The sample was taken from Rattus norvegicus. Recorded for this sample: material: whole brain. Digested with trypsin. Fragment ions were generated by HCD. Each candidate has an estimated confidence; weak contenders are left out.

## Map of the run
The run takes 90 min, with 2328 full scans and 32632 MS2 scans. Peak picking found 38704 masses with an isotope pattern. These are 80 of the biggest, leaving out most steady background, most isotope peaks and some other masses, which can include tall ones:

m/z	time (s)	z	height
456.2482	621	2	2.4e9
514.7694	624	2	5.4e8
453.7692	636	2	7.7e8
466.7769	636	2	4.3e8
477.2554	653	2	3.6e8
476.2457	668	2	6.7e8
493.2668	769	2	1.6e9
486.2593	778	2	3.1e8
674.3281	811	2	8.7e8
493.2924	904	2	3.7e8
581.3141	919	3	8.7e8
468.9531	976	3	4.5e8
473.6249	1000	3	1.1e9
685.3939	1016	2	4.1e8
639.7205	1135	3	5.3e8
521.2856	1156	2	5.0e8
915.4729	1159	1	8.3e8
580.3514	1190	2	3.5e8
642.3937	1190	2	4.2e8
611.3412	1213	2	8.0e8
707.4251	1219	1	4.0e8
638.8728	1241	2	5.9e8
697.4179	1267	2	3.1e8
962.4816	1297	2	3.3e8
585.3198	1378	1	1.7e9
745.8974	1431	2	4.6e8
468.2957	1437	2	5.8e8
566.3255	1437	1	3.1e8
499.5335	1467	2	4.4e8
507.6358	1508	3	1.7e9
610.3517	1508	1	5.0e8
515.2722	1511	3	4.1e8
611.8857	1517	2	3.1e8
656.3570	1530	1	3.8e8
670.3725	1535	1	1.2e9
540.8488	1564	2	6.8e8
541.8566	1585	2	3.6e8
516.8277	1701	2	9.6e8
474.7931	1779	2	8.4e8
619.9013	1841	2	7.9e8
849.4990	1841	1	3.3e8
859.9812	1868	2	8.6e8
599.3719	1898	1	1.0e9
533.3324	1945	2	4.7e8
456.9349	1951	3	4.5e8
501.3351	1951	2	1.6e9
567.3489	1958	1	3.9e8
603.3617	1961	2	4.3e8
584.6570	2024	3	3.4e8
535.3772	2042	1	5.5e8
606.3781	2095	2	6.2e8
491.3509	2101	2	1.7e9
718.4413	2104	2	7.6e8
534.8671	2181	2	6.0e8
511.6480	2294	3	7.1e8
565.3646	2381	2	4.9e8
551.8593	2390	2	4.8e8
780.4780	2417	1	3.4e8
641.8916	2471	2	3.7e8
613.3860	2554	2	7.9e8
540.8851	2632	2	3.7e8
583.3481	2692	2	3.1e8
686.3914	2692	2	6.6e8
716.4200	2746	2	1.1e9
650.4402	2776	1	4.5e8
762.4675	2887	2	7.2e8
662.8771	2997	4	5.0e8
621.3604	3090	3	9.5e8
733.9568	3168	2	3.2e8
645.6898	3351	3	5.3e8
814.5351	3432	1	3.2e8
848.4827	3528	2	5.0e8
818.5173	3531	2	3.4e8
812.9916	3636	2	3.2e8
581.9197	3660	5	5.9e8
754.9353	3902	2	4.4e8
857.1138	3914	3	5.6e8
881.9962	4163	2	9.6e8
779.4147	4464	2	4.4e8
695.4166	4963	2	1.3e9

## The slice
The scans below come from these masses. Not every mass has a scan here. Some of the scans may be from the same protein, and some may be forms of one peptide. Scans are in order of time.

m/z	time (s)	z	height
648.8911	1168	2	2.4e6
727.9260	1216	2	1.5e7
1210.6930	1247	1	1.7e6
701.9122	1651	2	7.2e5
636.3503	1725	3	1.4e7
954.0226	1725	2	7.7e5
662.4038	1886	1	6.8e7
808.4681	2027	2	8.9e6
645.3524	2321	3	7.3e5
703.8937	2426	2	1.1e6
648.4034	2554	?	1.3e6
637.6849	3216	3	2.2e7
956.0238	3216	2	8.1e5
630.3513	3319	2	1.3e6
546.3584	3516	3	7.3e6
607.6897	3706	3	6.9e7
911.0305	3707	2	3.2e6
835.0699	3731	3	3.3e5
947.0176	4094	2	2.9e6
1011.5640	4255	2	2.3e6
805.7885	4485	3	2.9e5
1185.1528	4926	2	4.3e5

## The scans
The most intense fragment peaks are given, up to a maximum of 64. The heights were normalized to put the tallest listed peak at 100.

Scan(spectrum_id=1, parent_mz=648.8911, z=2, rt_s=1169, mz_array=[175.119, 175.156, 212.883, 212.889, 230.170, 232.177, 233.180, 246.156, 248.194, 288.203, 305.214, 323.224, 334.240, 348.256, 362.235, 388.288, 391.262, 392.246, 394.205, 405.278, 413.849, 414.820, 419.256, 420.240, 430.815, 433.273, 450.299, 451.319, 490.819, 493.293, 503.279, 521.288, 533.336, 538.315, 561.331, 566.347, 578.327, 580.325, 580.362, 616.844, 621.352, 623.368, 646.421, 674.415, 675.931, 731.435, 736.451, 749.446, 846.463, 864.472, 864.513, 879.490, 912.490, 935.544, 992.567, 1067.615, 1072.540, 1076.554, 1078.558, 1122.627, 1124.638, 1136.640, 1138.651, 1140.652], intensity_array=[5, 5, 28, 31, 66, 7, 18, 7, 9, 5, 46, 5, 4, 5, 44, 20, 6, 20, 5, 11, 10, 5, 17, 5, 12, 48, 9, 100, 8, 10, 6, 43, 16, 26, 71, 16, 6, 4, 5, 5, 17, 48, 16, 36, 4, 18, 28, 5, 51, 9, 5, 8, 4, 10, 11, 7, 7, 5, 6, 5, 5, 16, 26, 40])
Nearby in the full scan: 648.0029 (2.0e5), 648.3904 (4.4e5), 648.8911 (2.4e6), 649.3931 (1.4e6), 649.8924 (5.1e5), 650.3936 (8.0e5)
Proposed sequence: (tmtpro)-GAQLGDK(tmtpro)
Certainty: 0.99
Matched peaks:
whole tag 305.214
a1 334.240
b1 362.235
a2 405.278
b2 433.273
y1 451.319
a3 533.336
b3 561.331
y2 566.347
y3 623.368
a4 646.421
b4 674.415
b5 731.435
y4 736.451
b6 846.463
y5 864.513
y6 935.544

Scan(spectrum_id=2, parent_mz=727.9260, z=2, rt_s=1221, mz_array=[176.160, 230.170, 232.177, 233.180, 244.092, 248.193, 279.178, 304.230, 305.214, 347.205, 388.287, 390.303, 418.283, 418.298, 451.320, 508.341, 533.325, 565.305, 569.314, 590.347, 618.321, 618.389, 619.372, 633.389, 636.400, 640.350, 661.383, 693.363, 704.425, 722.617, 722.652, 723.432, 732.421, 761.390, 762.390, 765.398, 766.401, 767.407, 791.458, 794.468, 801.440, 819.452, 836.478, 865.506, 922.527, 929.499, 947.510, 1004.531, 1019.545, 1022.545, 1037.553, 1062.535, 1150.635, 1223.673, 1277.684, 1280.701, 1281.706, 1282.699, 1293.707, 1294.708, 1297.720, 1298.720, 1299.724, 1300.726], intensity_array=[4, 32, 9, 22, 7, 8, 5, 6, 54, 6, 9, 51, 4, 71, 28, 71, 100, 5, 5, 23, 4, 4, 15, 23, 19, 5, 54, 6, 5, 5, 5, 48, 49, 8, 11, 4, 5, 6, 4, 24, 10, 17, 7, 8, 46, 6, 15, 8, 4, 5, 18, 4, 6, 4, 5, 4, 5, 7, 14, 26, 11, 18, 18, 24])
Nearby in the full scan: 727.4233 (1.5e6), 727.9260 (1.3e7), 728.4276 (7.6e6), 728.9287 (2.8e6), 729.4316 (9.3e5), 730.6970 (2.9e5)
Proposed sequence: (tmtpro)-IDGAASQGK(tmtpro)
Certainty: 0.99
Matched peaks:
internal DGA 244.092
whole tag 305.214
a1 390.303
b1 418.298
y1 451.320
y2 508.341
b2 533.325
b3 590.347
y3-H2O 618.389
y3-NH3 619.372
a4 633.389
y3 636.400
b4 661.383
a5 704.425
y4 723.432
b5 732.421
a6 791.458
y5 794.468
b6-H2O 801.440
b6 819.452
y6 865.506
y7 922.527
b7-H2O 929.499
b7 947.510
b8 1004.531
y8-H2O 1019.545
y8 1037.553

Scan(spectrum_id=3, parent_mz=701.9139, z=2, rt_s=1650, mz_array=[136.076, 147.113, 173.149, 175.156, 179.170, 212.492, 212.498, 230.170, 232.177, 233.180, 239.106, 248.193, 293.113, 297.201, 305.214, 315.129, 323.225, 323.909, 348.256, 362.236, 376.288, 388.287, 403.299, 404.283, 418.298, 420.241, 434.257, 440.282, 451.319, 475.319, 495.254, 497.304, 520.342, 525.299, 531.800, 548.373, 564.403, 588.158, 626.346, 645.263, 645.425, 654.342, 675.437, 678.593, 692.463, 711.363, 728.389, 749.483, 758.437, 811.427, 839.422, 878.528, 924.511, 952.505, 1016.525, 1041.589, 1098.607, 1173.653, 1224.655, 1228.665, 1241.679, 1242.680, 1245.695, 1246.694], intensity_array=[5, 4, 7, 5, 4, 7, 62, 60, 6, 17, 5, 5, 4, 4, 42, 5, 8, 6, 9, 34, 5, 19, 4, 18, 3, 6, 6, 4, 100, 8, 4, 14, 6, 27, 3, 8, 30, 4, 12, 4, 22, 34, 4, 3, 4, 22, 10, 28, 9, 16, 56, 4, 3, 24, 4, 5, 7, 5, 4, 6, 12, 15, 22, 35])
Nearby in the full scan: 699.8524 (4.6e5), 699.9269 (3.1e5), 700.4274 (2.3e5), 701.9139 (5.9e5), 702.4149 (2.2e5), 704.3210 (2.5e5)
Proposed sequence: (tmtpro)-GYEGQLK(tmtpro)
Certainty: 0.99
Matched peaks:
immonium Y 136.076
internal YE 293.113
whole tag 305.214
internal EGQ 315.129
b1 362.236
y1 451.319
a2 497.304
b2 525.299
y2 564.403
a3 626.346
b3 654.342
y3-NH3 675.437
y3 692.463
b4 711.363
y4 749.483
a5 811.427
b5 839.422
y5 878.528
a6 924.511
b6 952.505
y6 1041.589

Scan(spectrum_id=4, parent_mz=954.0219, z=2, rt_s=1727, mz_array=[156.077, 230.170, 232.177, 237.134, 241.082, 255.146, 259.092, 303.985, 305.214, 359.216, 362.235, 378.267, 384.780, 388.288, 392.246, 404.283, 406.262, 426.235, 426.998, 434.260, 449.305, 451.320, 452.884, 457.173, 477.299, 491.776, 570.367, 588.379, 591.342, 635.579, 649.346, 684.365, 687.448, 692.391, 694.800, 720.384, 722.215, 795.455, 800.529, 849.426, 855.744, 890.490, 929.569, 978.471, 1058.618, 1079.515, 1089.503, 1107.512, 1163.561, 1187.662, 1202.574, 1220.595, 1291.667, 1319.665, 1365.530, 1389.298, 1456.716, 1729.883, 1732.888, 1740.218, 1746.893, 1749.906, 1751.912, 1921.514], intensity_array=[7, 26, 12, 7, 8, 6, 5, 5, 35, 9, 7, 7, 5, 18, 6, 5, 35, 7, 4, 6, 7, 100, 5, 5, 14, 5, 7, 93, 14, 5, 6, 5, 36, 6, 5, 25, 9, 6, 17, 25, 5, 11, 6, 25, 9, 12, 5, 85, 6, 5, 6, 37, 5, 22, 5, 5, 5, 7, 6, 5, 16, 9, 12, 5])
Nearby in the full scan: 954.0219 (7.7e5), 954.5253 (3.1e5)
Proposed sequence: (tmtpro)-TANEEEEIVHK(tmtpro)
Certainty: 0.99
Matched peaks:
internal VH 237.134
internal EE-H2O 241.082
internal EE 259.092
whole tag 305.214
a1 378.267
b1 406.262
a2 449.305
y1 451.320
b2 477.299
y2-H2O 570.367
y2 588.379
b3 591.342
y3 687.448
a4 692.391
b4 720.384
y4 800.529
b5 849.426
y5 929.569
b6 978.471
y6 1058.618
a7 1079.515
b7-H2O 1089.503
b7 1107.512
y7 1187.662
b8 1220.595
a9 1291.667
b9 1319.665
b10 1456.716

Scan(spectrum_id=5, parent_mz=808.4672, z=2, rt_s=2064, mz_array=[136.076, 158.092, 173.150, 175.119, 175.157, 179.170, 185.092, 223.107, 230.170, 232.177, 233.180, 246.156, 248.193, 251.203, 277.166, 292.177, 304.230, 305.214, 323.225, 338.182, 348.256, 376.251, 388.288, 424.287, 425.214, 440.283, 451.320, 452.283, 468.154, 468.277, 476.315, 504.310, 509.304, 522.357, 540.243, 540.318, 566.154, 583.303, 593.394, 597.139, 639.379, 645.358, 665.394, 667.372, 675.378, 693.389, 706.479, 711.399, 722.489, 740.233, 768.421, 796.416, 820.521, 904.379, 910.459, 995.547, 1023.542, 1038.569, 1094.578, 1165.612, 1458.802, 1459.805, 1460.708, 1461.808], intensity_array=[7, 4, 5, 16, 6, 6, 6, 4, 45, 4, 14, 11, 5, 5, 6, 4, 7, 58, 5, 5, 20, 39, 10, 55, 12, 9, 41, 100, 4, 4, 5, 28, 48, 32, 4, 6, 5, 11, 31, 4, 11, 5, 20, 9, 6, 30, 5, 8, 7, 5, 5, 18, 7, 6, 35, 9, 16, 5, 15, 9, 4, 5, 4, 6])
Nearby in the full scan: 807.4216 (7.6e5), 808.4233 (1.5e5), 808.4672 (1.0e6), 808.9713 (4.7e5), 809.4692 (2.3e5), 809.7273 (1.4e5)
Proposed sequence: (tmtpro)-AQYENIAAK(tmtpro)
Certainty: 0.99
Matched peaks:
immonium Y 136.076
whole tag 305.214
a1 348.256
b1 376.251
y1 451.320
a2 476.315
b2 504.310
y2 522.357
y3 593.394
a3 639.379
b3 667.372
y4 706.479
a4 768.421
b4 796.416
y5 820.521
b5 910.459
a6 995.547
b6 1023.542
b7 1094.578
b8 1165.612

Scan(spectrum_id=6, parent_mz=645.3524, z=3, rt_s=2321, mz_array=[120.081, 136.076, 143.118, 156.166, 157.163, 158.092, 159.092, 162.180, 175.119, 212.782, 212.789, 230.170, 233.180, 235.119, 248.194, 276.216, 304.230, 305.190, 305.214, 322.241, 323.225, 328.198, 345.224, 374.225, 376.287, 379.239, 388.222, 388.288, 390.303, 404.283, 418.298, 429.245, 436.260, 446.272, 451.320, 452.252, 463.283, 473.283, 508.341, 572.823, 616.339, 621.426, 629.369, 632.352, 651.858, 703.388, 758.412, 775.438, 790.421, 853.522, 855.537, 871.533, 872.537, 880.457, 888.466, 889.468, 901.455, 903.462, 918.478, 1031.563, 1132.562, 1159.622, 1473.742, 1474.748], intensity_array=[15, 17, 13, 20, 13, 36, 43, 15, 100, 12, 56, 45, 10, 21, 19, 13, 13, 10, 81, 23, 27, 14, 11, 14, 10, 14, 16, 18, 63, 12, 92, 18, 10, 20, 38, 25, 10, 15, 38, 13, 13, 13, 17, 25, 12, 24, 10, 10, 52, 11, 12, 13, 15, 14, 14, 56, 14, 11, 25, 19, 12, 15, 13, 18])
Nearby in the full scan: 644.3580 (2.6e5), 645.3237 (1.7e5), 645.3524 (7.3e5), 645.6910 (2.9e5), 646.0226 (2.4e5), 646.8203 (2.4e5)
Proposed sequence: (tmtpro)-RGQEQLQSAWTGLR
Certainty: 0.99
Matched peaks:
y1-NH3 158.092
immonium W 159.092
y1 175.119
whole tag 305.214
y3-NH3 328.198
y3 345.224
b4++ 388.222
y4-NH3 429.245
y4 446.272
b5++ 452.252
b7++ 572.823
b8++ 616.339
b3-NH3 629.369
y5 632.352
b9++ 651.858
y6 703.388
b4-NH3 758.412
b4 775.438
y7 790.421
y8-NH3 901.455
y8 918.478
y9 1031.563
y10 1159.622
y13 1473.742
y13 iso1 1474.748

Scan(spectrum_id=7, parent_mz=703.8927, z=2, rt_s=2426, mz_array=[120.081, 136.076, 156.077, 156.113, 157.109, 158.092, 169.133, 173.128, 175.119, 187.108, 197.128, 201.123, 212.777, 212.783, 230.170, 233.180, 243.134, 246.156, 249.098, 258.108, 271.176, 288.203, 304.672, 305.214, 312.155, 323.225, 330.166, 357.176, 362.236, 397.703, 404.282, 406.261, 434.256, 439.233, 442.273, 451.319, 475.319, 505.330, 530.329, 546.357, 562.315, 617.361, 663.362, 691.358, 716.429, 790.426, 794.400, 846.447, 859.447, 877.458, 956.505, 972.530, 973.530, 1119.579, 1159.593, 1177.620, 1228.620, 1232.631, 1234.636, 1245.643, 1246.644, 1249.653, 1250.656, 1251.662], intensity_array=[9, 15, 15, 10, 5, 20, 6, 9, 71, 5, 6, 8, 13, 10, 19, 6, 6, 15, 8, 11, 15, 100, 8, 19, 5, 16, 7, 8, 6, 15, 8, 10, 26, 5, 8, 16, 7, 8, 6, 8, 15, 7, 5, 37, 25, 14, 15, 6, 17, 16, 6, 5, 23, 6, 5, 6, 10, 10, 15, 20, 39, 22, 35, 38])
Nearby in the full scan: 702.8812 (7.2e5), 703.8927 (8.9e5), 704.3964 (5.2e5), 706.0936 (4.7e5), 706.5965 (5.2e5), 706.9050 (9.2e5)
Proposed sequence: (tmtpro)-EQEVSLELR
Certainty: 0.99
Matched peaks:
y1-H2O 157.109
y1-NH3 158.092
internal SL-CO 173.128
y1 175.119
internal VS 187.108
internal SL 201.123
internal LE 243.134
internal QE 258.108
y2-NH3 271.176
y2 288.203
whole tag 305.214
internal SLE-H2O 312.155
internal SLE 330.166
internal QEV 357.176
a1 406.261
b1 434.256
y4 530.329
b2 562.315
y5 617.361
a3 663.362
b3 691.358
y6 716.429
b4 790.426
b5-H2O 859.447
b5 877.458
y8-NH3 956.505
b6-H2O 972.530
y8 973.530
b7 1119.579

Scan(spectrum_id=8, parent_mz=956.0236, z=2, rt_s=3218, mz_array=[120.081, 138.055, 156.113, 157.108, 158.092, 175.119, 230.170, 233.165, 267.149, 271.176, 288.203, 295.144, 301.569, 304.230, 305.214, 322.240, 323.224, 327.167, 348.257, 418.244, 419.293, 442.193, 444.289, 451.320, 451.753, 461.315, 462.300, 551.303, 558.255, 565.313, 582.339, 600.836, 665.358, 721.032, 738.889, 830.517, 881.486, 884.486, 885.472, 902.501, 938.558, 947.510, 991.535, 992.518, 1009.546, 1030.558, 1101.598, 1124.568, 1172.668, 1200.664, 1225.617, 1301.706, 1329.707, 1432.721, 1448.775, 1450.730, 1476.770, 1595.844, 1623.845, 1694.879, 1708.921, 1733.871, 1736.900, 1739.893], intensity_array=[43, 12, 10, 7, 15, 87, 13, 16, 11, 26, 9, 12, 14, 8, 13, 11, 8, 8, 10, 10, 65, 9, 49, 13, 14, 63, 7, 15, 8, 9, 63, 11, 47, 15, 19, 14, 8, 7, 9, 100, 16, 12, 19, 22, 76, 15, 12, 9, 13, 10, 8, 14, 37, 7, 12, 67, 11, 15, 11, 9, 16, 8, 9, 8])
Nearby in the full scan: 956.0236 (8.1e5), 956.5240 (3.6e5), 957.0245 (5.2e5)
Proposed sequence: (tmtpro)-RPQTDQAVEFFIR
Certainty: 0.99
Matched peaks:
immonium F 120.081
y1-H2O 157.108
y1-NH3 158.092
y1 175.119
internal FF-CO 267.149
y2-NH3 271.176
y2 288.203
internal FF 295.144
whole tag 305.214
internal PQT 327.167
y3-NH3 418.244
internal PQTD 442.193
b1 461.315
b7++ 551.303
y4-NH3 565.313
y4 582.339
b8++ 600.836
b9++ 665.358
b10++ 738.889
y7 881.486
b5-H2O 884.486
b5-NH3 885.472
b5 902.501
parent-NH3++ 947.510
y8-H2O 991.535
y8-NH3 992.518
y8 1009.546
b6 1030.558
b7 1101.598
y9 1124.568
a8 1172.668
b8 1200.664
y10 1225.617
a9 1301.706
b9 1329.707
y12-H2O 1432.721
a10 1448.775
y12 1450.730
b10 1476.770
a11 1595.844
b11 1623.845

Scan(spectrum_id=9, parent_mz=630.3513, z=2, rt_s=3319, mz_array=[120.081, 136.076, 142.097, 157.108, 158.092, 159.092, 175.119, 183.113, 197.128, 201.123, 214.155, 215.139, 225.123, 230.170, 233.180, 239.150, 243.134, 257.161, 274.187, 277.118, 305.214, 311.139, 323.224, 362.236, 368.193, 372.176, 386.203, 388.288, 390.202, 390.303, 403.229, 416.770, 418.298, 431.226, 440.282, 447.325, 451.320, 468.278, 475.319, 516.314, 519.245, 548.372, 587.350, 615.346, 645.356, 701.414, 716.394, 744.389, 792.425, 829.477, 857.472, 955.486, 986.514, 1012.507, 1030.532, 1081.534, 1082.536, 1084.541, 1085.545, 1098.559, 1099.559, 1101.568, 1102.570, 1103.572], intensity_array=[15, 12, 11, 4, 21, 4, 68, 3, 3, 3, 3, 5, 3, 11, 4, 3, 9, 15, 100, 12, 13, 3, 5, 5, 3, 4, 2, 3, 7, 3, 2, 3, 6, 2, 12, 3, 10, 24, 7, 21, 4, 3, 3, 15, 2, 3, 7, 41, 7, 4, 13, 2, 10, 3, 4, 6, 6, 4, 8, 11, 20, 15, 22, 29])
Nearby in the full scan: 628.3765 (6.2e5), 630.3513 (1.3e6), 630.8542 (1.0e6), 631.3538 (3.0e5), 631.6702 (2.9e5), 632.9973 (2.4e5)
Proposed sequence: (tmtpro)-YFELEVR
Certainty: 0.99
Matched peaks:
immonium F 120.081
immonium Y 136.076
y1-H2O 157.108
y1-NH3 158.092
y1 175.119
internal EL-CO 215.139
internal EL-H2O 225.123
internal EL 243.134
y2-NH3 257.161
y2 274.187
internal FE 277.118
whole tag 305.214
internal ELE 372.176
y3-NH3 386.203
internal FEL 390.202
y3 403.229
a1 440.282
b1 468.278
y4 516.314
internal FELE 519.245
a2 587.350
b2 615.346
y5 645.356
a3 716.394
b3 744.389
y6 792.425
a4 829.477
b4 857.472
b5 986.514

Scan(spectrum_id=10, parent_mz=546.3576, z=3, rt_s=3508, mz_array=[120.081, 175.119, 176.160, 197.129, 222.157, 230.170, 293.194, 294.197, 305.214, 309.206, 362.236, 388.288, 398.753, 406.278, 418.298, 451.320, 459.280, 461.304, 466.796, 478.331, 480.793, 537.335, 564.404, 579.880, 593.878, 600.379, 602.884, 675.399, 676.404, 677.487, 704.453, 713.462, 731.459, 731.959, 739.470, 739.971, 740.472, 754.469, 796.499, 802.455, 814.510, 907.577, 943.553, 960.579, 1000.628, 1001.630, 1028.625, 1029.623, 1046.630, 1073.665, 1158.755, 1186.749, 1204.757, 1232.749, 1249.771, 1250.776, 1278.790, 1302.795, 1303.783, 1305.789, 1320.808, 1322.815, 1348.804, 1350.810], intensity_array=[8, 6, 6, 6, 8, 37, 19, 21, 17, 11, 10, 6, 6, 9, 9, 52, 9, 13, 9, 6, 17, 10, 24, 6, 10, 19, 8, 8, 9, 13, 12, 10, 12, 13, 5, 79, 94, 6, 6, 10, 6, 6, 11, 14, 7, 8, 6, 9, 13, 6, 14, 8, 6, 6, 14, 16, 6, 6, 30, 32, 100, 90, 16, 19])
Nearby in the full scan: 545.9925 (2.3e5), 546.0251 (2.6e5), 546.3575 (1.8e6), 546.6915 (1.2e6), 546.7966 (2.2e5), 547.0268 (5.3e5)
Proposed sequence: (tmtpro)-GVRLTELLK(tmtpro)
Certainty: 0.99
Matched peaks:
whole tag 305.214
b3++ 309.206
b1 362.236
y1 451.320
b2 461.304
b6++ 480.793
b7++ 537.335
y2 564.404
y7-H2O++ 579.880
b8++ 593.878
b3-NH3 600.379
y3 677.487
b4-NH3 713.462
b5-NH3 814.510
y5 907.577
b6-NH3 943.553
b6 960.579
b7 1073.665
y7-H2O 1158.755
b8 1186.749

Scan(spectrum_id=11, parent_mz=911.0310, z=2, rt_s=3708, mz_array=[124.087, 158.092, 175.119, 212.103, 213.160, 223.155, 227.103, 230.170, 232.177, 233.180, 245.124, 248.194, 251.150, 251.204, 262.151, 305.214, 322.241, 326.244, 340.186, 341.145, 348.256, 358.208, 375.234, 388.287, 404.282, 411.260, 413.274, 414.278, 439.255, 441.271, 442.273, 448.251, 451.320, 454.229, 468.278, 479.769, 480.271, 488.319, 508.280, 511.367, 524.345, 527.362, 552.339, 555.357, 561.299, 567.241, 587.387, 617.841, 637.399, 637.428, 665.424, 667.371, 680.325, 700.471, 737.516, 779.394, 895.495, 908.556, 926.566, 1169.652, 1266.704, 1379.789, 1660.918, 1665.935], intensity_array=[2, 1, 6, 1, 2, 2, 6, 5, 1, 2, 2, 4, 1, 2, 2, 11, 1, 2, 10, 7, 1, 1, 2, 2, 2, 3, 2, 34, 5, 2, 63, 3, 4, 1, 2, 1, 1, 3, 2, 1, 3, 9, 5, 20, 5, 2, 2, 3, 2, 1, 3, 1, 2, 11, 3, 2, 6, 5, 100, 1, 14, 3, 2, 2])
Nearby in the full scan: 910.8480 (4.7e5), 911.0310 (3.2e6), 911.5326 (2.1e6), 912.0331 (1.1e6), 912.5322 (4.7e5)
Proposed sequence: (tmtpro)-HLPGADPELVLLSR
Certainty: 0.99
Matched peaks:
y1-NH3 158.092
y1 175.119
internal LV 213.160
internal PE 227.103
y2-NH3 245.124
y2 262.151
whole tag 305.214
internal LVL 326.244
internal PEL 340.186
internal PGAD 341.145
y3-NH3 358.208
y3 375.234
internal VLLS 413.274
a1 414.278
internal PELV 439.255
b1 442.273
y4 488.319
a2 527.362
internal PELVL 552.339
b2 555.357
b8++ 561.299
internal PGADPE 567.241
y5 587.387
b9++ 617.841
internal PELVLL 665.424
b10++ 667.371
y6 700.471
b6 895.495
y8-H2O 908.556
y8 926.566
y11 1169.652
y12 1266.704
y13 1379.789

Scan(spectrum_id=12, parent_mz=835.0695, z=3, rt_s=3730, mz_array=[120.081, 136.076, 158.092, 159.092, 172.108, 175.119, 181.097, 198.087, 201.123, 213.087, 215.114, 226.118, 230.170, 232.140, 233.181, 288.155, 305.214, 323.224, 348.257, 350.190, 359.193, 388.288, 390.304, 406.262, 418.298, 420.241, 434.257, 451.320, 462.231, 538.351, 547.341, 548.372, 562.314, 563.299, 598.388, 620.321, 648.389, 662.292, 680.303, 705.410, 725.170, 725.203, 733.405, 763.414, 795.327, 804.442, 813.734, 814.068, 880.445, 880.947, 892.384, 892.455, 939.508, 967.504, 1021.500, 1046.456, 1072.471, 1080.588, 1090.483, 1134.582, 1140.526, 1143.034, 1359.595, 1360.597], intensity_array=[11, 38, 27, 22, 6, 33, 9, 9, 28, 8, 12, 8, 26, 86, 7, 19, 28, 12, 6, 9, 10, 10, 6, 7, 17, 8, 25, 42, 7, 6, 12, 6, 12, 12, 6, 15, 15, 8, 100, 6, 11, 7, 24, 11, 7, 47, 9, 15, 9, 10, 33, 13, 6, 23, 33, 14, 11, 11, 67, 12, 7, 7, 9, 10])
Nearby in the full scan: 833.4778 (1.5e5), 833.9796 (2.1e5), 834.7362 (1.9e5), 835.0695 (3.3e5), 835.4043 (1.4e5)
Proposed sequence: (tmtpro)-EEGLAYIWM(ox)PTPDMSTEGR
Certainty: 0.90
Matched peaks:
immonium Y 136.076
y1-NH3 158.092
immonium W 159.092
y1 175.119
y3++ 181.097
internal PD 213.087
y2-NH3 215.114
y2 232.140
whole tag 305.214
a1 406.262
b1 434.257
y4 462.231
b2 563.299
b3 620.321
y6-H2O 662.292
y6 680.303
a4 705.410
b4 733.405
y7 795.327
b5 804.442
parent-CH4SO+++ 813.734
parent-CH4SO+++ iso1 814.068
y8 892.384
a6 939.508
b6 967.504
y10-H2O 1072.471
b7 1080.588
y10 1090.483
y12-CH4SO 1359.595
y12-CH4SO iso1 1360.597

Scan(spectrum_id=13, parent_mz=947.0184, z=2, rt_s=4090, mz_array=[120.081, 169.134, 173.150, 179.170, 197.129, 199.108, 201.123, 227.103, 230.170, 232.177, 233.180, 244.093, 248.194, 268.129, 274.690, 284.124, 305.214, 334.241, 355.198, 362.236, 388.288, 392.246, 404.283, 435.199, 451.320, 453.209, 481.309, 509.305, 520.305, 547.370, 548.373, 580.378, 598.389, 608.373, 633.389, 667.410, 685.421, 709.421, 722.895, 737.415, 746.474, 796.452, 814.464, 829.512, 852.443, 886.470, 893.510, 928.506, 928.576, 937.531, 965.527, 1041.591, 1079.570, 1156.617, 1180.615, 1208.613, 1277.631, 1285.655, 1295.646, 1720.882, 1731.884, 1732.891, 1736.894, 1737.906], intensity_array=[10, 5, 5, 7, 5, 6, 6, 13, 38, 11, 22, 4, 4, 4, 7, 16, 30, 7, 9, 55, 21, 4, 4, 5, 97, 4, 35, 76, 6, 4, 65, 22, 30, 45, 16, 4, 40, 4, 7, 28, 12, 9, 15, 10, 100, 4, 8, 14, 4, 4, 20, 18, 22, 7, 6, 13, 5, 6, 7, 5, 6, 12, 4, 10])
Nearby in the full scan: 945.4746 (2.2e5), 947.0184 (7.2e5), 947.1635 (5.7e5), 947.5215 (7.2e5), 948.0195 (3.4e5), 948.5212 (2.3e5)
Proposed sequence: (tmtpro)-GFVEDLNESFK(tmtpro)
Certainty: 0.99
Matched peaks:
immonium F 120.081
internal NE 244.093
whole tag 305.214
a1 334.241
b1 362.236
y1 451.320
a2 481.309
b2 509.305
a3 580.378
y2 598.389
b3 608.373
y3-H2O 667.410
y3 685.421
a4 709.421
b4 737.415
y4-H2O 796.452
y4 814.464
b5 852.443
y5 928.506
a6 937.531
b6 965.527
y6 1041.591
b7 1079.570
y7 1156.617
a8 1180.615
b8 1208.613
b9-H2O 1277.631
y8 1285.655
b9 1295.646

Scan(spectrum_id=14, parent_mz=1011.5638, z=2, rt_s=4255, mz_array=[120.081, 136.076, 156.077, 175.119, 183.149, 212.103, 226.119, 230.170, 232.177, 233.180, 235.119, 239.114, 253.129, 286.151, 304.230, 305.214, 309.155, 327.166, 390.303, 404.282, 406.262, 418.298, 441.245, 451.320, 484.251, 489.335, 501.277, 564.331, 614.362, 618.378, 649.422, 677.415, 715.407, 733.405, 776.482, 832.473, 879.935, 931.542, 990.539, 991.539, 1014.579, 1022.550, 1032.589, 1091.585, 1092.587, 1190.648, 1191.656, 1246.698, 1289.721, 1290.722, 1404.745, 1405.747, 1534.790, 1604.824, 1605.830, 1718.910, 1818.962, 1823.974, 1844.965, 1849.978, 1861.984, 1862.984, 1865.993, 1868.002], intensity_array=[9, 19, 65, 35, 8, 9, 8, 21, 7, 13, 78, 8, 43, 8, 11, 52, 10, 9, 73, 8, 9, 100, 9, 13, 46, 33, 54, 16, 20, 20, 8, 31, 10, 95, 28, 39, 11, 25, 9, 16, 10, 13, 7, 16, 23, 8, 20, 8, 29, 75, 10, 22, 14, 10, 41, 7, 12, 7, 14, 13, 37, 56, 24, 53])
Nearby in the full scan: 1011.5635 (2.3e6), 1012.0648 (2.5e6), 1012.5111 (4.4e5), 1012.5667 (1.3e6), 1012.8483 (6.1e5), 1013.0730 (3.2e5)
Proposed sequence: (tmtpro)-LAEDVVTFQTLPTQR
Certainty: 0.99
Matched peaks:
immonium F 120.081
y1 175.119
y2-NH3 286.151
whole tag 305.214
internal PTQ-H2O 309.155
internal PTQ 327.166
a1 390.303
b1 418.298
y4-NH3 484.251
b2 489.335
y4 501.277
y5 614.362
b3 618.378
y6 715.407
b4 733.405
b5 832.473
b6 931.542
y8 990.539
b7-H2O 1014.579
b7 1032.589
y9 1091.585
y10 1190.648
y11 1289.721
y12 1404.745
y14 1604.824

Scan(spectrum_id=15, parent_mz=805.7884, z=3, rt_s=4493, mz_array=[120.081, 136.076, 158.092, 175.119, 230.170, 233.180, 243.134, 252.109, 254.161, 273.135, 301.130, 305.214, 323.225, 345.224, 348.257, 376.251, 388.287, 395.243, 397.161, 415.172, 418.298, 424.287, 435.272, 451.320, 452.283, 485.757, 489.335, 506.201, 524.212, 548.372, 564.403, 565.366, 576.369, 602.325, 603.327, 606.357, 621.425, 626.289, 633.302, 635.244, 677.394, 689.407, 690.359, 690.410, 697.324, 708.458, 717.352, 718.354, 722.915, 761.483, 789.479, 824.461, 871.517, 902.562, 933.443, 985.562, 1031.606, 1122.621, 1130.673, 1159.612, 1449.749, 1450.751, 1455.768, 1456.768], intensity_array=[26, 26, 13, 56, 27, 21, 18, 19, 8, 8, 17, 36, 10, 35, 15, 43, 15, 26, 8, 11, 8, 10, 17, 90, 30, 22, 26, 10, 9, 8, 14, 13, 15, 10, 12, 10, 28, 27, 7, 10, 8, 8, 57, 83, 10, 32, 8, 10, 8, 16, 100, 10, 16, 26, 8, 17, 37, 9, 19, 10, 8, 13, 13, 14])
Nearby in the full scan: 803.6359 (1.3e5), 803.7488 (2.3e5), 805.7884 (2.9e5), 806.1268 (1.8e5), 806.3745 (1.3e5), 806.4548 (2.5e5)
Proposed sequence: (tmtpro)-ALSNVIEVYHNYSGIK(tmtpro)
Certainty: 0.99
Matched peaks:
immonium Y 136.076
internal IE 243.134
internal HN 252.109
internal YH-CO 273.135
internal YH 301.130
whole tag 305.214
a1 348.257
b1 376.251
internal YHN 415.172
y1 451.320
b2 489.335
a3 548.372
y2 564.403
b3 576.369
y3 621.425
b4 690.410
y4 708.458
a5 761.483
b5 789.479
y5 871.517
b6 902.562
y6 985.562
b7 1031.606
y7 1122.621
b8 1130.673

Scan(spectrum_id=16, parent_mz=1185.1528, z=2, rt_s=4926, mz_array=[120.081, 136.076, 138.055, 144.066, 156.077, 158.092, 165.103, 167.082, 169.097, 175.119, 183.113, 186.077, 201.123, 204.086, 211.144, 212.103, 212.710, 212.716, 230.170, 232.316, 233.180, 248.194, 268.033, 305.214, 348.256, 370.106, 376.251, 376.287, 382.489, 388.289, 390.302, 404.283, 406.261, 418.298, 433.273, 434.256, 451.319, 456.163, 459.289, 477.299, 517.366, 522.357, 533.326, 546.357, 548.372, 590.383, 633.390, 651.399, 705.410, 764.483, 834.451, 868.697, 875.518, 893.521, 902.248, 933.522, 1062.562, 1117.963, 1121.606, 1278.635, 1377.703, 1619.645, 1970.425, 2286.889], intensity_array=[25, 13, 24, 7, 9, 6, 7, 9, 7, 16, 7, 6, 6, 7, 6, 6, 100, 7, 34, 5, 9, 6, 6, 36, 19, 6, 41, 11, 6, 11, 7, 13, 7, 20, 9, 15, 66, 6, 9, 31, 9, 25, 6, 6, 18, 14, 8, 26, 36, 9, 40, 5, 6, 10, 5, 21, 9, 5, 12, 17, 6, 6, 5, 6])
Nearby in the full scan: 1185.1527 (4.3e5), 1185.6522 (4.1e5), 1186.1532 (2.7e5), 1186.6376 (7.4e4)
Proposed sequence: (tmtpro)-ATIDEVETDVVEIEAK(tmtpro)
Certainty: 0.99
Matched peaks:
whole tag 305.214
a1 348.256
b1 376.251
y1 451.319
b2-H2O 459.289
b2 477.299
y2 522.357
b3 590.383
y3-H2O 633.390
y3 651.399
b4 705.410
y4 764.483
b5 834.451
y5-H2O 875.518
y5 893.521
b6 933.522
b7 1062.562
b9 1278.635
b10 1377.703

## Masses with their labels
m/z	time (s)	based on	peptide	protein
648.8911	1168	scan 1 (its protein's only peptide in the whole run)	(tmtpro)-GAQLGDK(tmtpro)	Camlg (rests on one peptide)
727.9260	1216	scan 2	(tmtpro)-IDGAASQGK(tmtpro)	Rheb
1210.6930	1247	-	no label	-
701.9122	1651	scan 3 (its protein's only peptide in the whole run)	(tmtpro)-GYEGQLK(tmtpro)	Emilin2 (rests on one peptide)
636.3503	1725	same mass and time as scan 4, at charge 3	(tmtpro)-TANEEEEIVHK(tmtpro)	Smyd5
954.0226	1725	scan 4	(tmtpro)-TANEEEEIVHK(tmtpro)	Smyd5
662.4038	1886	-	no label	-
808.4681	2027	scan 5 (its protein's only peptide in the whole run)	(tmtpro)-AQYENIAAK(tmtpro)	Prph (rests on one peptide)
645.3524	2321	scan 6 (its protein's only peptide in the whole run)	(tmtpro)-RGQEQLQSAWTGLR	Sptbn4 (rests on one peptide)
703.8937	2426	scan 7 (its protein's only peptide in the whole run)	(tmtpro)-EQEVSLELR	Hapln3 (rests on one peptide)
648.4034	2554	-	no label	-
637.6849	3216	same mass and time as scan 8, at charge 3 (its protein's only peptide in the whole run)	(tmtpro)-RPQTDQAVEFFIR	Smap1 (rests on one peptide)
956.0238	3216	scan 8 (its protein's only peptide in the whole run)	(tmtpro)-RPQTDQAVEFFIR	Smap1 (rests on one peptide)
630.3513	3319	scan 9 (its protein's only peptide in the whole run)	(tmtpro)-YFELEVR	Scrib (rests on one peptide)
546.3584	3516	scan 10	(tmtpro)-GVRLTELLK(tmtpro)	Atp5f1a
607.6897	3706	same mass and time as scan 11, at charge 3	(tmtpro)-HLPGADPELVLLSR	Selenom
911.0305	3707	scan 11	(tmtpro)-HLPGADPELVLLSR	Selenom
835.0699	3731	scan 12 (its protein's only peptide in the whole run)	(tmtpro)-EEGLAYIWM(ox)PTPDMSTEGR	Epm2a (rests on one peptide)
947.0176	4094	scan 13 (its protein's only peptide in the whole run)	(tmtpro)-GFVEDLNESFK(tmtpro)	Tmx3 (rests on one peptide)
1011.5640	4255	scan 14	(tmtpro)-LAEDVVTFQTLPTQR	Xpo5
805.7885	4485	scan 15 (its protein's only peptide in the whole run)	(tmtpro)-ALSNVIEVYHNYSGIK(tmtpro)	S100a8 (rests on one peptide)
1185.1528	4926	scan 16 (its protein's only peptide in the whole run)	(tmtpro)-ATIDEVETDVVEIEAK(tmtpro)	Acap3 (rests on one peptide)